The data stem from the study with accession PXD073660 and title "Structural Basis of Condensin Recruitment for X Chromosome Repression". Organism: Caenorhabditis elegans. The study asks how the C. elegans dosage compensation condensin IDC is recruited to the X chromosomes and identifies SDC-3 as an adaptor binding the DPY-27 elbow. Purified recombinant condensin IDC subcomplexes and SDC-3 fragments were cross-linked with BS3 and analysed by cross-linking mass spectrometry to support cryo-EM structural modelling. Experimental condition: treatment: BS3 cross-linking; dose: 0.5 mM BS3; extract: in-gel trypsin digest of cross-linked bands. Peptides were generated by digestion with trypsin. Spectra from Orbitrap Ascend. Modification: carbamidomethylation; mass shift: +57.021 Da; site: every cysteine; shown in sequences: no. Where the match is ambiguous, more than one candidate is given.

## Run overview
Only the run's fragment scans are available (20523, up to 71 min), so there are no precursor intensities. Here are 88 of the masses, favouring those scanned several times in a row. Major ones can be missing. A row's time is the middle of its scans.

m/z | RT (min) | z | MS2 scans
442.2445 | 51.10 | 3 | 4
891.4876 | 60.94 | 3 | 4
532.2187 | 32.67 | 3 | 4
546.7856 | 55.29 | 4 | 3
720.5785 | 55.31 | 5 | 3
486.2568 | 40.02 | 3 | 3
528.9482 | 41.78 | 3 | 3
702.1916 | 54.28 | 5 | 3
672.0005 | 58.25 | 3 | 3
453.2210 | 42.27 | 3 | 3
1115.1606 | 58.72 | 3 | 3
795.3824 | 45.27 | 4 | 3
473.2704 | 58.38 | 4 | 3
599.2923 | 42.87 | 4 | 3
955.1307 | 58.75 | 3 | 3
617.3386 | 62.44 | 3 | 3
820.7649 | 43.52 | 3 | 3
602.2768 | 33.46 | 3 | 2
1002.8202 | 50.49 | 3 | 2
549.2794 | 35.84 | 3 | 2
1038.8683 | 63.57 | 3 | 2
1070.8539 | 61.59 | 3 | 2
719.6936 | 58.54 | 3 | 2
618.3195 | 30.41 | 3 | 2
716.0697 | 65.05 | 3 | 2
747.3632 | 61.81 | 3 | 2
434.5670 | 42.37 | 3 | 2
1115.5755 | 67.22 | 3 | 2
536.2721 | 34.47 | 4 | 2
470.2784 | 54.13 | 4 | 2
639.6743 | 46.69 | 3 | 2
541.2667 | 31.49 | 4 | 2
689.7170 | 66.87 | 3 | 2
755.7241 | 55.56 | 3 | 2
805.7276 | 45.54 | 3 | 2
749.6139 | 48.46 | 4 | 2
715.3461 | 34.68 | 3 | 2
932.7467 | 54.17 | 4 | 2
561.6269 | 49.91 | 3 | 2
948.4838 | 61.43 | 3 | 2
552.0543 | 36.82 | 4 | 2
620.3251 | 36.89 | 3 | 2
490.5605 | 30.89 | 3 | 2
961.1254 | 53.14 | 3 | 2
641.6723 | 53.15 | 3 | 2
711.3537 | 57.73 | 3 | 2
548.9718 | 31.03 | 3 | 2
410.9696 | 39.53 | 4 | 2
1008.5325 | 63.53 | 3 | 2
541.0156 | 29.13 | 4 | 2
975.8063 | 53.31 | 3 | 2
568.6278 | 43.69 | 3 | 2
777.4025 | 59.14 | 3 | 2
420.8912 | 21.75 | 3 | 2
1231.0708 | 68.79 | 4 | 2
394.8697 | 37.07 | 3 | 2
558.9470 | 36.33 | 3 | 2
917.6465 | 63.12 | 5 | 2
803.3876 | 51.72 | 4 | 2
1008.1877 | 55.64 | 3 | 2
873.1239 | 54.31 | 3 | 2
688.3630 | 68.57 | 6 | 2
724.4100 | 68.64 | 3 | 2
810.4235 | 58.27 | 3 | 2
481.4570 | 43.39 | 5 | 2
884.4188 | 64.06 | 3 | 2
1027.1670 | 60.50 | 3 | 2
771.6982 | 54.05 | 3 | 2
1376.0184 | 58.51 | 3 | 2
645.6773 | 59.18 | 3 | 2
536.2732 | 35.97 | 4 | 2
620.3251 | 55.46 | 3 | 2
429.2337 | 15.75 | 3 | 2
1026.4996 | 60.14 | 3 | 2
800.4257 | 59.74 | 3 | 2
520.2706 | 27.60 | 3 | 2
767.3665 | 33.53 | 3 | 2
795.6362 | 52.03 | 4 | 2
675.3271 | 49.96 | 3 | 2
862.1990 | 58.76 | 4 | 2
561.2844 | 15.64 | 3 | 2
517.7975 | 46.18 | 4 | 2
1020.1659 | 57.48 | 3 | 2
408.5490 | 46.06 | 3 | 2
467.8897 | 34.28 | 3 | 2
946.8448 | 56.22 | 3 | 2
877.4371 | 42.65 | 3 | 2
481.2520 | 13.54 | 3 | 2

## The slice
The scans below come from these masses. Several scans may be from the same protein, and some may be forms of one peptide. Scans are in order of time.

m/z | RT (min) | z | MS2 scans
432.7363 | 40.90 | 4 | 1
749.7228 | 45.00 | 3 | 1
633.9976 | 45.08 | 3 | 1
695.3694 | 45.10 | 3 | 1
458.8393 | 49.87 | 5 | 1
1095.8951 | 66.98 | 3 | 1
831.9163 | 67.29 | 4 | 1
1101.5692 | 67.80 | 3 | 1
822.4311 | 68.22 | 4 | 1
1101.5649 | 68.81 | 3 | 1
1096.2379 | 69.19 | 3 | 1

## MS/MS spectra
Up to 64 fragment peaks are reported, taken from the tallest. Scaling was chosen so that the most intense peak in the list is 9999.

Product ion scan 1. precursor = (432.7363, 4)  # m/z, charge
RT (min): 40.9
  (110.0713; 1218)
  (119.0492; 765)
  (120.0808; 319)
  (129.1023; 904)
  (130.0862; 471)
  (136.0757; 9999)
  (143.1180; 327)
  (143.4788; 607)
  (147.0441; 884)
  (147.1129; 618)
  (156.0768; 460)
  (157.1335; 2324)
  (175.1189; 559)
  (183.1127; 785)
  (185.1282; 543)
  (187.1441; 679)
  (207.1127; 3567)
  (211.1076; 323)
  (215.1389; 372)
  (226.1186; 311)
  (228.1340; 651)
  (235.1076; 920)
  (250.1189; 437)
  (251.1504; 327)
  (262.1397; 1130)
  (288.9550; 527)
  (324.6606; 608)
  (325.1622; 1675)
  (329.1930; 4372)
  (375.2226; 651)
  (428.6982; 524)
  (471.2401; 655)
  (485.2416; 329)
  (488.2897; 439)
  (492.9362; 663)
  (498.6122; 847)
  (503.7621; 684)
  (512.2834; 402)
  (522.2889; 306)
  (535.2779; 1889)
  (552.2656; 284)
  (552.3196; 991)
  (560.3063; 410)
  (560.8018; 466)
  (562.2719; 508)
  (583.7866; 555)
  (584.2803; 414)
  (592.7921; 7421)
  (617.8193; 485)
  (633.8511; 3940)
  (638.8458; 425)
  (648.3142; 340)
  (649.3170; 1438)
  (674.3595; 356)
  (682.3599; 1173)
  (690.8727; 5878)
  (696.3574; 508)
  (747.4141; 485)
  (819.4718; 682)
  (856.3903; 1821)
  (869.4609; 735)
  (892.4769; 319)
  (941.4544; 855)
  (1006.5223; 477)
Fragment annotation: 110.0713 (imm H), 129.1023 (y1-H2O), 130.0862 (y1-NH3), 136.0757 (imm Y), 147.1129 (y1), 157.1335 (AL-CO internal), 185.1282 (AL internal), 207.1127 (a2), 228.1340 (LN internal), 235.1076 (b2), 251.1504 (LH internal), 262.1397 (y2), 375.2226 (y3), 488.2897 (y8++), 498.6122 (y12+++), 503.7621 (b8++), 512.2834 (y4), 522.2889 (y13+++), 552.3196 (y9++), 562.2719 (NYQR internal), 633.8511 (y10++), 682.3599 (y11-NH3++), 690.8727 (y11++), 747.4141 (y12++), 819.4718 (y7)
Best candidate: YALNYQRPPLHIDK
ID confidence: almost certain, 99%

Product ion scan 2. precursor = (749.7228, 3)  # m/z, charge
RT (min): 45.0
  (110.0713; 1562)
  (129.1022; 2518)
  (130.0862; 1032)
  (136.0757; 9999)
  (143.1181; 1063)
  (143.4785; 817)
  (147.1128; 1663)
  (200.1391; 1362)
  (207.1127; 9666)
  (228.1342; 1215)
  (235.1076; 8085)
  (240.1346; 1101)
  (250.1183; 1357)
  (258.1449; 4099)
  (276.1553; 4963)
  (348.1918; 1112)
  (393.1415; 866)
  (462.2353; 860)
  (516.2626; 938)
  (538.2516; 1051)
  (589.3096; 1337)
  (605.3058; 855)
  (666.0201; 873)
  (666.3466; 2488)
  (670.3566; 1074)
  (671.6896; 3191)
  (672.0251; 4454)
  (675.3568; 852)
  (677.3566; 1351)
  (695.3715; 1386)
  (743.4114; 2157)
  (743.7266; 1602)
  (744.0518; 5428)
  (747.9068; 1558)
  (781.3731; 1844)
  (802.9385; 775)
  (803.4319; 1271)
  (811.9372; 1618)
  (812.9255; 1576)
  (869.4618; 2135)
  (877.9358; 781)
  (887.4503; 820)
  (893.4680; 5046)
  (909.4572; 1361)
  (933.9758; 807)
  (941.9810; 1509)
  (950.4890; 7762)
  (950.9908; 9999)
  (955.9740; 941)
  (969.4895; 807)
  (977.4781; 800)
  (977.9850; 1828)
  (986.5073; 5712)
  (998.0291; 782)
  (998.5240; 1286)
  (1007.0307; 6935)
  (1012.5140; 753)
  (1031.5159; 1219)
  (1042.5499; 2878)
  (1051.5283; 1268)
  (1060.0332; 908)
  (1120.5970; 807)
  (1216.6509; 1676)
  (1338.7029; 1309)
Compared with scan 1, the neutral mass is about 519.23 Da heavier. The peaks in common include that scan's b2 and y1. Shifted by that mass, divided by the ion's charge: that scan's y2 to 781.3731 (y6 here), y4 to 1031.5159 (y8 here), y7 to 1338.7029 (y11 here), y8++ to 747.9068 (y12++ here), y9++ to 811.9372 (y13++ here).
Fragment annotation: 110.0713 (imm H), 129.1022 (y1-H2O), 130.0862 (y1-NH3), 136.0757 (imm Y), 147.1128 (y1), 200.1391 (LN-CO internal), 207.1127 (a2), 228.1342 (LN internal), 235.1076 (b2), 258.1449 (y2-H2O), 276.1553 (y2), 348.1918 (b3), 462.2353 (b4), 516.2626 (y8++), 538.2516 (y4), 666.3466 (y5), 671.6896 (y16+++), 672.0251 (y16+++ M+1), 677.3566 (b11++), 695.3715 (y17+++), 743.7266 (prec-H2O+++), 744.0518 (prec-NH3+++), 747.9068 (y12++), 781.3731 (y6), 802.9385 (y13-H2O++), 811.9372 (y13++), 893.4680 (y14++), 909.4572 (b7), 941.9810 (y15-NH3++), 950.4890 (y15++), 950.9908 (y15++ M+1), 977.9850 (b16-NH3++), 986.5073 (b16++), 998.0291 (y16-H2O++), 998.5240 (y16-NH3++), 1007.0307 (y16++), 1031.5159 (y8), 1042.5499 (y17++), 1216.6509 (b10), 1338.7029 (y11)
Best candidate: YALNYQRPPLHIDKFDEK
ID confidence: almost certain, 99%

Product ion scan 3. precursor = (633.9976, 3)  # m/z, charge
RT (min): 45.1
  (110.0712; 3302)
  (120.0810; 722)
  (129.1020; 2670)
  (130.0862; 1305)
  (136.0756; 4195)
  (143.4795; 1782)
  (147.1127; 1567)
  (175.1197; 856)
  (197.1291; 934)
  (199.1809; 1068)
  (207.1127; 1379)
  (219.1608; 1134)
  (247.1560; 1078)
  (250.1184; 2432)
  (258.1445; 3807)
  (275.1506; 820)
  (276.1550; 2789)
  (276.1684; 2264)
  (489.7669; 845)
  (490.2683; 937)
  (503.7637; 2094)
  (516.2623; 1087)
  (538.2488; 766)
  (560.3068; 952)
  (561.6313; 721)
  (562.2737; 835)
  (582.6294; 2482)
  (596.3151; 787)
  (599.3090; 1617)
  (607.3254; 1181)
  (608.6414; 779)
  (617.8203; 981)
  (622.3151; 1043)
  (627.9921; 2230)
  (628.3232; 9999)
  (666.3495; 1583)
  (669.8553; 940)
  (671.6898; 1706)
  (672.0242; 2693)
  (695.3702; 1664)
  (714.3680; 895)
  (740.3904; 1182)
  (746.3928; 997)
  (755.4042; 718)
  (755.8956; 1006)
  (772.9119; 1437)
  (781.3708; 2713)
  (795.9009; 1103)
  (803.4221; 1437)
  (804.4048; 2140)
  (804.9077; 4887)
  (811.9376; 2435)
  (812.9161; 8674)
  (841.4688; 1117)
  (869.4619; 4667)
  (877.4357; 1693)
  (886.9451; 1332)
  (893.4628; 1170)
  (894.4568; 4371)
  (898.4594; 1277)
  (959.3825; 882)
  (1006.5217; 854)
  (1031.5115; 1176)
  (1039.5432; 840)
Compared with scan 2, this peptide measures about 347.18 Da lighter. Shared peaks include that scan's y2, y4, y5, y6, y8, y8++, y13++ and y14++. Moved by the same mass, divided by the ion's charge: scan 2's b7 to 562.2737 (b4 here), b10 to 869.4619 (b7 here), b11++ to 503.7637 (b8++ here), b16++ to 812.9161 (b13++ here).
Fragment annotation: 110.0712 (imm H), 120.0810 (imm F), 129.1020 (y1-H2O), 130.0862 (y1-NH3), 136.0756 (imm Y), 147.1127 (y1), 250.1184 (a2), 258.1445 (y2-H2O), 276.1550 (y2), 276.1684 (KF internal), 503.7637 (b8++), 516.2623 (y8++), 538.2488 (y4), 560.3068 (b9++), 562.2737 (b4), 617.8203 (b10++), 627.9921 (prec-H2O+++), 628.3232 (prec-NH3+++), 666.3495 (y5), 669.8553 (y11++), 746.3928 (b12-H2O++), 755.4042 (b12++), 781.3708 (y6), 803.4221 (y13-NH3++), 804.4048 (b13-NH3++), 811.9376 (y13++), 812.9161 (b13++), 841.4688 (a7), 869.4619 (b7), 877.4357 (b14++), 893.4628 (y14++), 894.4568 (y7), 1006.5217 (b8), 1031.5115 (y8)
Best candidate: NYQRPPLHIDKFDEK
ID confidence: almost certain, 99%

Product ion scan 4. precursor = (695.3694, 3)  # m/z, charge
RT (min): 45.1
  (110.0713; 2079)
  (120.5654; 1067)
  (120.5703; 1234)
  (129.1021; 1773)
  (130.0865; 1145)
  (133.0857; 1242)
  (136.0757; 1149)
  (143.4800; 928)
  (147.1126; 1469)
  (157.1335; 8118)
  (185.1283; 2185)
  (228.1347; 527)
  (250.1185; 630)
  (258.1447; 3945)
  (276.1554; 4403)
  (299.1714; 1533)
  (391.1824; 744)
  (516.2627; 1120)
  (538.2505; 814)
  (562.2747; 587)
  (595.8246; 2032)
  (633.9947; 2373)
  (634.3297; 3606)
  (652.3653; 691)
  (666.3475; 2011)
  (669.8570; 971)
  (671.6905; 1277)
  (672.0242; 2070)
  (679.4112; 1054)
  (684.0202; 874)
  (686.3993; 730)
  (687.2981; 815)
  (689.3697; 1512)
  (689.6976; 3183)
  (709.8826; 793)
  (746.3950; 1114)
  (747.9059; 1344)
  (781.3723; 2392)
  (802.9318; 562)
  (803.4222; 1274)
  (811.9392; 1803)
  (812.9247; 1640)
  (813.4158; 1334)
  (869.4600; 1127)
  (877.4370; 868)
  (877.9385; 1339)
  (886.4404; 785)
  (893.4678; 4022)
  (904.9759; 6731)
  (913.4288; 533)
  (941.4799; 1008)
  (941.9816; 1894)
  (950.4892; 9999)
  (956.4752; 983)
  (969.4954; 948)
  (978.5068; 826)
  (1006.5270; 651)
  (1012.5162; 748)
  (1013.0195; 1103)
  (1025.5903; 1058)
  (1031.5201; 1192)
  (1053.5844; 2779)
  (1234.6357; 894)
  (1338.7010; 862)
Compared with scan 2, the neutral mass is about 163.06 Da lighter. Shared peaks include scan 2's y8, y8++, y11, y12++, y13++, y14++, y15++ and y16+++. Moved by the same mass, divided by the ion's charge: that scan's b3 to 185.1283 (b2 here), b4 to 299.1714 (b3 here), b7 to 746.3950 (b6 here), b10 to 1053.5844 (b9 here), b11++ to 595.8246 (b10++ here).
Fragment annotation: 110.0713 (imm H), 129.1021 (y1-H2O), 130.0865 (y1-NH3), 136.0757 (imm Y), 147.1126 (y1), 157.1335 (a2), 185.1283 (b2), 228.1347 (LN internal), 258.1447 (y2-H2O), 276.1554 (y2), 299.1714 (b3), 391.1824 (y3), 516.2627 (y8++), 538.2505 (y4), 562.2747 (NYQR internal), 595.8246 (b10++), 633.9947 (y15+++), 634.3297 (y15+++ M+1), 652.3653 (b11++), 666.3475 (y5), 669.8570 (y11++), 671.6905 (y16+++), 672.0242 (y16+++ M+1), 689.3697 (prec-H2O+++), 689.6976 (prec-NH3+++), 709.8826 (b12++), 746.3950 (b6), 747.9059 (y12++), 781.3723 (y6), 802.9318 (y13-H2O++), 803.4222 (y13-NH3++), 811.9392 (y13++), 877.4370 (y7-NH3), 893.4678 (y14++), 904.9759 (b15++), 941.4799 (y15-H2O++), 941.9816 (y15-NH3++), 950.4892 (y15++), 969.4954 (b16++), 1025.5903 (a9), 1031.5201 (y8), 1053.5844 (b9), 1338.7010 (y11)
Best candidate: ALNYQRPPLHIDKFDEK
ID confidence: almost certain, 99%

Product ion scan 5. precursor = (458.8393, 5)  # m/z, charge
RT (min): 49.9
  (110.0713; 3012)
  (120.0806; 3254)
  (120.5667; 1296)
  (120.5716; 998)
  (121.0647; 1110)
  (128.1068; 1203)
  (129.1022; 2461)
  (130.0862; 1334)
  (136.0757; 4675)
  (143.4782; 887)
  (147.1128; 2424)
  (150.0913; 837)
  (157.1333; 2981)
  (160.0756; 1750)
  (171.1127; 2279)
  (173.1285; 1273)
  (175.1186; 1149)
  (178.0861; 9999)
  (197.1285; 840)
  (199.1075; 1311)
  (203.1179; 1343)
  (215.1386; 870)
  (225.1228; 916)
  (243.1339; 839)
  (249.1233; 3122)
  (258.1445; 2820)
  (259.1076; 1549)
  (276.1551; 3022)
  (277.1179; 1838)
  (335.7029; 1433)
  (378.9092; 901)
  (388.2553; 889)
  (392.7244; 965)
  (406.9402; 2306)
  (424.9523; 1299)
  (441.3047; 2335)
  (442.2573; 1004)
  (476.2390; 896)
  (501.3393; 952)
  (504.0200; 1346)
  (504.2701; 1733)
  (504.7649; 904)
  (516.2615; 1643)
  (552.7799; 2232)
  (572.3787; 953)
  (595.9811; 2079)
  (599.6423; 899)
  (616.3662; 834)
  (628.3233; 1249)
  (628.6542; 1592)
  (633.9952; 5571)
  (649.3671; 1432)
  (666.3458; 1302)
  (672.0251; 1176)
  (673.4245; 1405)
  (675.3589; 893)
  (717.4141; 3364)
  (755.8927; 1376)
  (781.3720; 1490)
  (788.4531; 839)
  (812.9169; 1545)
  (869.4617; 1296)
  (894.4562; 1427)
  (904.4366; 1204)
Fragment annotation: 110.0713 (imm H), 120.0806 (imm F), 129.1022 (y1-H2O), 130.0862 (y1-NH3), 136.0757 (imm Y), 147.1128 (y1), 258.1445 (y2-H2O), 276.1551 (y2), 516.2615 (y8++), 595.9811 (y14+++), 633.9952 (b15+++), 666.3458 (y5), 781.3720 (y6), 812.9169 (b13++), 894.4562 (y7)
Best candidate: [Carbamyl]-YALNYQRPPLHIDKFDEK
ID confidence: less likely, 35%

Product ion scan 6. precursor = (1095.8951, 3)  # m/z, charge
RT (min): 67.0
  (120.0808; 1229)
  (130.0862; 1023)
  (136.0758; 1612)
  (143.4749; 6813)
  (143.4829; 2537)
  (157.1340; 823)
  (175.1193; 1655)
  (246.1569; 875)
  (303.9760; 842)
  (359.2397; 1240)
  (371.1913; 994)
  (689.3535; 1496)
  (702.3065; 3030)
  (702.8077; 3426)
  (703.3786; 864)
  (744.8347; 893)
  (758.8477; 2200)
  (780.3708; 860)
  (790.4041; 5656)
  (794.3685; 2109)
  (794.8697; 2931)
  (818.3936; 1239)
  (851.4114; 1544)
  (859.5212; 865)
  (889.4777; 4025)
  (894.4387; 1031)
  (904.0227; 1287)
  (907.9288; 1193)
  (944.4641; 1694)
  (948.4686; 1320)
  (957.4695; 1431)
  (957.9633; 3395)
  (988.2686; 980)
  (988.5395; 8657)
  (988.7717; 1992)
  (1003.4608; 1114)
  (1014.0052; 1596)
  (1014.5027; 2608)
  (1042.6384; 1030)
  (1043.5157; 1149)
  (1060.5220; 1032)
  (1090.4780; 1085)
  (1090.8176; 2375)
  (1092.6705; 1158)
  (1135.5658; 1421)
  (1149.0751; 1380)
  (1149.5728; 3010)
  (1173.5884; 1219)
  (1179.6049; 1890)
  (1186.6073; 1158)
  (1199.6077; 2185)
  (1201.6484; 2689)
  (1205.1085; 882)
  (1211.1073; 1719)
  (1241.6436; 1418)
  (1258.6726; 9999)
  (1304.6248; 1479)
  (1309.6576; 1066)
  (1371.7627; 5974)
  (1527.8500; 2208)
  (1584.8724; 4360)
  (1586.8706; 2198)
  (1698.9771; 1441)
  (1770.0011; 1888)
Fragment annotation: 120.0808 (imm F), 175.1193 (y1), 246.1569 (y2), 359.2397 (y3), 371.1913 (AADI internal), 702.8077 (b13++), 703.3786 (y6), 790.4041 (y7), 794.8697 (b15++), 851.4114 (b16++), 889.4777 (y8), 957.9633 (b19++), 988.5395 (y9), 1014.5027 (b20++), 1149.5728 (b23++), 1201.6484 (y11), 1241.6436 (y12-NH3), 1258.6726 (y12), 1371.7627 (y13), 1527.8500 (y15), 1584.8724 (y16)
Best candidate: M[Oxidation]KPGCEQ[Ammonia-loss]FAVAADIALGGVLGNVVVSTQDIAR
ID confidence: less likely, 25%
Also possible: MKP[Oxidation]GCEQ[Ammonia-loss]FAVAADIALGGVLGNVVVSTQDIAR - less likely, 5%
The doubt is over which residue is modified.

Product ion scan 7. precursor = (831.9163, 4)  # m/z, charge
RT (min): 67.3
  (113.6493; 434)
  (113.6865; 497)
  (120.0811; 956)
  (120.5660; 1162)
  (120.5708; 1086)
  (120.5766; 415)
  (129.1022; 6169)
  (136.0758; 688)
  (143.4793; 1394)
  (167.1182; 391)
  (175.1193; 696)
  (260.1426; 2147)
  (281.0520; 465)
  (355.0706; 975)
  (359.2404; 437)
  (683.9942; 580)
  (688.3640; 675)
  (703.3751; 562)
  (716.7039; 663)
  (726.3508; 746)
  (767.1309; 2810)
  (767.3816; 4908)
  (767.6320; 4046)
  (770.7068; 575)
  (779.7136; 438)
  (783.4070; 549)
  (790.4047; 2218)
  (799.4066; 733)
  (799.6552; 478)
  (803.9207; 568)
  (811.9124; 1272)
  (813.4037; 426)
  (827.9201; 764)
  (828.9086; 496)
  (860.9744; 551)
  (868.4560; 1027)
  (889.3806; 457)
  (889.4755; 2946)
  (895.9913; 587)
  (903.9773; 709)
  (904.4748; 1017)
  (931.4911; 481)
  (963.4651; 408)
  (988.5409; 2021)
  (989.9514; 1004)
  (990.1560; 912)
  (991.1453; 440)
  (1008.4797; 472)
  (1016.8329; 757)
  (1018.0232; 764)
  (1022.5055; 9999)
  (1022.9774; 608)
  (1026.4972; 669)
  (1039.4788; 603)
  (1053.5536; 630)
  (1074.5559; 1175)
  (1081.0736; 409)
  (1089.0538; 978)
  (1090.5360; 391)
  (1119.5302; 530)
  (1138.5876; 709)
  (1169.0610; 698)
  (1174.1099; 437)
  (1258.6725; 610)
Fragment annotation: no ion series assigned
Best candidate: unknown

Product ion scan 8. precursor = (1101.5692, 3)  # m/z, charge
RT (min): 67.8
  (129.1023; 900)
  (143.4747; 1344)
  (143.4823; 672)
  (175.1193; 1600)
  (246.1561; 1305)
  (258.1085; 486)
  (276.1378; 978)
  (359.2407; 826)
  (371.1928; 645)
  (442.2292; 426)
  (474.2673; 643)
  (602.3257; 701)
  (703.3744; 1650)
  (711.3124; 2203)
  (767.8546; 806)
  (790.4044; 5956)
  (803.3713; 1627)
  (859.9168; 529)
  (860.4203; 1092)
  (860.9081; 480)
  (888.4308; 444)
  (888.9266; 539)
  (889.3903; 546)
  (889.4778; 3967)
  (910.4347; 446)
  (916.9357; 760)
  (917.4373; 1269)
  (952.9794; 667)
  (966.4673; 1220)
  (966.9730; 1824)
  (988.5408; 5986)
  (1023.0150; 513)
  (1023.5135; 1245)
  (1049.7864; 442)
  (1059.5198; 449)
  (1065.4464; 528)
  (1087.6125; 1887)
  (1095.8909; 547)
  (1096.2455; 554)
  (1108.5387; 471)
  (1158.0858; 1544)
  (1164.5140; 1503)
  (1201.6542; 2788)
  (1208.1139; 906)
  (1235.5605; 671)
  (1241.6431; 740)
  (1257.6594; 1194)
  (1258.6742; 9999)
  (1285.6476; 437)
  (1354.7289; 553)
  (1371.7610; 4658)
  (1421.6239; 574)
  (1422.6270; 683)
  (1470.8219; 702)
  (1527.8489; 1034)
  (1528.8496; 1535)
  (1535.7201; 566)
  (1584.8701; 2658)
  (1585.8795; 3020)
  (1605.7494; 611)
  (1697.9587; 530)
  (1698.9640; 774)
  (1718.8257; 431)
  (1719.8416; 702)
Fragment annotation: 175.1193 (y1), 246.1561 (y2), 258.1085 (EQ internal), 276.1378 (b2), 359.2407 (y3), 371.1928 (AADI internal), 474.2673 (y4), 602.3257 (y5), 703.3744 (y6), 711.3124 (b13++), 767.8546 (b14++), 790.4044 (y7), 803.3713 (b15++), 859.9168 (b16++), 888.4308 (b17++), 888.9266 (b17++ M+1), 889.4778 (y8), 916.9357 (b18++), 917.4373 (b18++ M+1), 966.4673 (b19++), 966.9730 (b19++ M+1), 988.5408 (y9), 1023.0150 (b20++), 1065.4464 (b9), 1087.6125 (y10), 1095.8909 (prec-NH3+++), 1108.5387 (b22++), 1158.0858 (b23++), 1164.5140 (b10), 1201.6542 (y11), 1235.5605 (b11), 1241.6431 (y12-NH3), 1258.6742 (y12), 1354.7289 (y13-NH3), 1371.7610 (y13), 1421.6239 (b13), 1422.6270 (b13 M+1), 1470.8219 (y14), 1527.8489 (y15), 1528.8496 (y15 M+1), 1584.8701 (y16), 1585.8795 (y16 M+1), 1605.7494 (b15), 1697.9587 (y17), 1698.9640 (y17 M+1), 1718.8257 (b16), 1719.8416 (b16 M+1)
Best candidate: M[Oxidation]KPGCEQFAVAADIALGGVLGNVVVSTQDIAR
ID confidence: almost certain, 99%

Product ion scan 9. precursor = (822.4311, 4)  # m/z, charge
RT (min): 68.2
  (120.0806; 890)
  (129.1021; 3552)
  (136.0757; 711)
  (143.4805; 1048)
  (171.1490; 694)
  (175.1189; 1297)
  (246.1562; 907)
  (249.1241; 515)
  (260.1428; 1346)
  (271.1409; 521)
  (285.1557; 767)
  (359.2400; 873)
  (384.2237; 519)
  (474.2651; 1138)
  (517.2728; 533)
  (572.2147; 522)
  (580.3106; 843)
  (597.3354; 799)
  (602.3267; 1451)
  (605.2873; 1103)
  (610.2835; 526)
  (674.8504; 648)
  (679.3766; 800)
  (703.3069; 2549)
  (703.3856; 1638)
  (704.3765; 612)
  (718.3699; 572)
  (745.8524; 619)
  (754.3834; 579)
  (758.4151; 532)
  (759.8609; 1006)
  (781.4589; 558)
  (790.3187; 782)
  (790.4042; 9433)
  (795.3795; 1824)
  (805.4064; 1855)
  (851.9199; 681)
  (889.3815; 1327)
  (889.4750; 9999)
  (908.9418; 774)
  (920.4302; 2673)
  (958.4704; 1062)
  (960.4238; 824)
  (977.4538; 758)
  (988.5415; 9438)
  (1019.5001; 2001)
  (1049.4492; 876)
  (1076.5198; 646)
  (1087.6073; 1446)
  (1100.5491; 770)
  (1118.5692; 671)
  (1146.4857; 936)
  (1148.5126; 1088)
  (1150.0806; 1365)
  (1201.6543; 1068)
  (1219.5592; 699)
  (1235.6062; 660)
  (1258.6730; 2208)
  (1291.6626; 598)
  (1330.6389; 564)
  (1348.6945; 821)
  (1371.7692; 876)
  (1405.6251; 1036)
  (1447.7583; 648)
Against scan 8, the neutral mass is about 15.99 Da lighter. The peaks in common include that scan's y5, y7, y8, y9, y10, y11, y12 and y13. Moved by the same mass: that scan's b2 to 260.1428, b9 to 1049.4492, b10 to 1148.5126, b11 to 1219.5592, b13 to 1405.6251.
Fragment annotation: 120.0806 (imm F), 175.1189 (y1), 246.1562 (y2), 260.1428 (b2), 271.1409 (GNV internal), 285.1557 (LGN internal), 359.2400 (y3), 384.2237 (VLGN internal), 474.2651 (y4), 572.2147 (PGCEQ internal), 602.3267 (y5), 610.2835 (b11++), 759.8609 (b14++), 790.4042 (y7), 795.3795 (b15++), 851.9199 (b16++), 889.4750 (y8), 908.9418 (b18++), 958.4704 (b19++), 988.5415 (y9), 1049.4492 (b9), 1087.6073 (y10), 1100.5491 (b22++), 1148.5126 (b10), 1150.0806 (b23++), 1201.6543 (y11), 1219.5592 (b11), 1258.6730 (y12), 1371.7692 (y13), 1405.6251 (b13)
Best candidate: MKPGCEQFAVAADIALGGVLGNVVVSTQDIAR
ID confidence: almost certain, 99%

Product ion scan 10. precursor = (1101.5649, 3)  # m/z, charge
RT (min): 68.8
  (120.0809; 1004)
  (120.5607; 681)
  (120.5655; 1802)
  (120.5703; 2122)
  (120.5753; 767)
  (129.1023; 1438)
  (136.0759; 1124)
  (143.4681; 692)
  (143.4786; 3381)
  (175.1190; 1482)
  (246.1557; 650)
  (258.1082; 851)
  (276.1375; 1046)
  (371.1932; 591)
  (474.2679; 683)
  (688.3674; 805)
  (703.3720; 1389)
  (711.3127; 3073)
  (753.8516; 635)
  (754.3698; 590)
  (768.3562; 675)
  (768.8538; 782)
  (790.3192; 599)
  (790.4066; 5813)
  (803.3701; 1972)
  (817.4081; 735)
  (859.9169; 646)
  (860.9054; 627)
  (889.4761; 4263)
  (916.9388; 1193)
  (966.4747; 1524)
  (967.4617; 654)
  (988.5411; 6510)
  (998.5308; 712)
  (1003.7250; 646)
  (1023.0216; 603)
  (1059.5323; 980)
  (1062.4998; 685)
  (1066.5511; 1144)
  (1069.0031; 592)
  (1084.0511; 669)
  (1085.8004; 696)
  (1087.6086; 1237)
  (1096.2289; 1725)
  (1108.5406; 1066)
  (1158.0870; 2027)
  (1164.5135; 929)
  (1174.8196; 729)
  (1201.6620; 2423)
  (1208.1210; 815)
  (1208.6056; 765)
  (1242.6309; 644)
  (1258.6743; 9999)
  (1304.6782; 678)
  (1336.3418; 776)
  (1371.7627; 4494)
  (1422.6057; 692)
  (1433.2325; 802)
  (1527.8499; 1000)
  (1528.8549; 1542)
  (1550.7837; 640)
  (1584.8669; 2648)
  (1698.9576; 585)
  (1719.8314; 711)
Same precursor as scan 8. Shared peaks include scan 8's y8, y9, y10, y11, y12, y13, y15 and y16.
Fragment annotation: 120.0809 (imm F), 175.1190 (y1), 246.1557 (y2), 258.1082 (EQ internal), 276.1375 (b2), 371.1932 (AADI internal), 474.2679 (y4), 703.3720 (y6), 711.3127 (b13++), 790.4066 (y7), 803.3701 (b15++), 859.9169 (b16++), 889.4761 (y8), 916.9388 (b18++), 966.4747 (b19++), 988.5411 (y9), 1023.0216 (b20++), 1087.6086 (y10), 1108.5406 (b22++), 1158.0870 (b23++), 1164.5135 (b10), 1201.6620 (y11), 1258.6743 (y12), 1371.7627 (y13), 1527.8499 (y15), 1528.8549 (y15 M+1), 1584.8669 (y16)
Best candidate: M[Oxidation]KPGCEQFAVAADIALGGVLGNVVVSTQDIAR
ID confidence: almost certain, 99%

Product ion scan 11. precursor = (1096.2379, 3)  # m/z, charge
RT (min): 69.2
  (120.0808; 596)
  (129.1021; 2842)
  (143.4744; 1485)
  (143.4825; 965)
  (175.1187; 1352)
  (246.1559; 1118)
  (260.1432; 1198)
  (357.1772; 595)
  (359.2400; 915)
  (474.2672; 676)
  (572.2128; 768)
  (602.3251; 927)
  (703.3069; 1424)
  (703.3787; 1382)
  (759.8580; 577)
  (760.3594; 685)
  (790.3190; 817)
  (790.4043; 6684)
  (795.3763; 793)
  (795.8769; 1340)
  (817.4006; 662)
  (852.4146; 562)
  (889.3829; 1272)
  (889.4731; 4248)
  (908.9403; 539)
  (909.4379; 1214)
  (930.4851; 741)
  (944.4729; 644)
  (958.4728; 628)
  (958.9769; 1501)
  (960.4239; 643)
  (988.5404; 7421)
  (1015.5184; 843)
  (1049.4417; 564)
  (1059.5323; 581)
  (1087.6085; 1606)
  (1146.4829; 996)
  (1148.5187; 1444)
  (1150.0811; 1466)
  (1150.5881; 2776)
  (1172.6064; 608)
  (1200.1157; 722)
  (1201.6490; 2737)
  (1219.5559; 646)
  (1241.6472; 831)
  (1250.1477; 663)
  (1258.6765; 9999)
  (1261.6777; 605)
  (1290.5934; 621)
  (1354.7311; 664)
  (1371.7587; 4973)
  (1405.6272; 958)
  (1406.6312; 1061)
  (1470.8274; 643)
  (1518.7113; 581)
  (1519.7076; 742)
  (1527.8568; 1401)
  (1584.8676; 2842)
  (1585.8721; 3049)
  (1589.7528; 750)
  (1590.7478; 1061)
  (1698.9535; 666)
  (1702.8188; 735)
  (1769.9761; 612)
The same neutral mass as scan 9, at another charge. Recurring here: that scan's y5, y7, y8, y9, y10, y11, y12 and y13.
Fragment annotation: 120.0808 (imm F), 175.1187 (y1), 246.1559 (y2), 260.1432 (b2), 357.1772 (QDI internal), 359.2400 (y3), 474.2672 (y4), 572.2128 (PGCEQ internal), 602.3251 (y5), 703.3787 (y6), 759.8580 (b14++), 760.3594 (b14++ M+1), 790.4043 (y7), 795.3763 (b15++), 795.8769 (b15++ M+1), 889.4731 (y8), 908.9403 (b18++), 958.4728 (b19++), 988.5404 (y9), 1087.6085 (y10), 1148.5187 (b10), 1150.0811 (b23++), 1150.5881 (b23++ M+1), 1201.6490 (y11), 1219.5559 (b11), 1241.6472 (y12-NH3), 1258.6765 (y12), 1290.5934 (b12), 1354.7311 (y13-NH3), 1371.7587 (y13), 1405.6272 (b13), 1406.6312 (b13 M+1), 1470.8274 (y14), 1518.7113 (b14), 1519.7076 (b14 M+1), 1527.8568 (y15), 1584.8676 (y16), 1585.8721 (y16 M+1), 1589.7528 (b15), 1590.7478 (b15 M+1), 1702.8188 (b16)
Best candidate: MKPGCEQFAVAADIALGGVLGNVVVSTQDIAR
ID confidence: almost certain, 98%

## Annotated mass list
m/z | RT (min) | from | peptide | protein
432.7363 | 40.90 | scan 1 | YALNYQRPPLHIDK | mix-1
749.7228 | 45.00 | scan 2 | YALNYQRPPLHIDKFDEK | mix-1
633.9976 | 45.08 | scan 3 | NYQRPPLHIDKFDEK | mix-1
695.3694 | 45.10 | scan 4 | ALNYQRPPLHIDKFDEK | mix-1
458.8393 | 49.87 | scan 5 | [Carbamyl]-YALNYQRPPLHIDKFDEK (only a guess) | mix-1, if the peptide is right
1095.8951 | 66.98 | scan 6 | M[Oxidation]KPGCEQ[Ammonia-loss]FAVAADIALGGVLGNVVVSTQDIAR (only a guess) | mix-1, if the peptide is right
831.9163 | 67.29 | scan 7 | unassigned | -
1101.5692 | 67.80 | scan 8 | M[Oxidation]KPGCEQFAVAADIALGGVLGNVVVSTQDIAR | mix-1
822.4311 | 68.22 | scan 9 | MKPGCEQFAVAADIALGGVLGNVVVSTQDIAR | mix-1
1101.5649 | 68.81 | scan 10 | M[Oxidation]KPGCEQFAVAADIALGGVLGNVVVSTQDIAR | mix-1
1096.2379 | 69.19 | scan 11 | MKPGCEQFAVAADIALGGVLGNVVVSTQDIAR | mix-1

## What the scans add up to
- Scans 1, 2, 3, 4, 8, 9, 10 and 11: 5 peptides of Mitotic chromosome and X-chromosome-associated protein mix-1 (mix-1, Q09591). These scans cover residues 507-524 and 537-568 of its 1244 residues. Scans 5 and 6 may belong here too.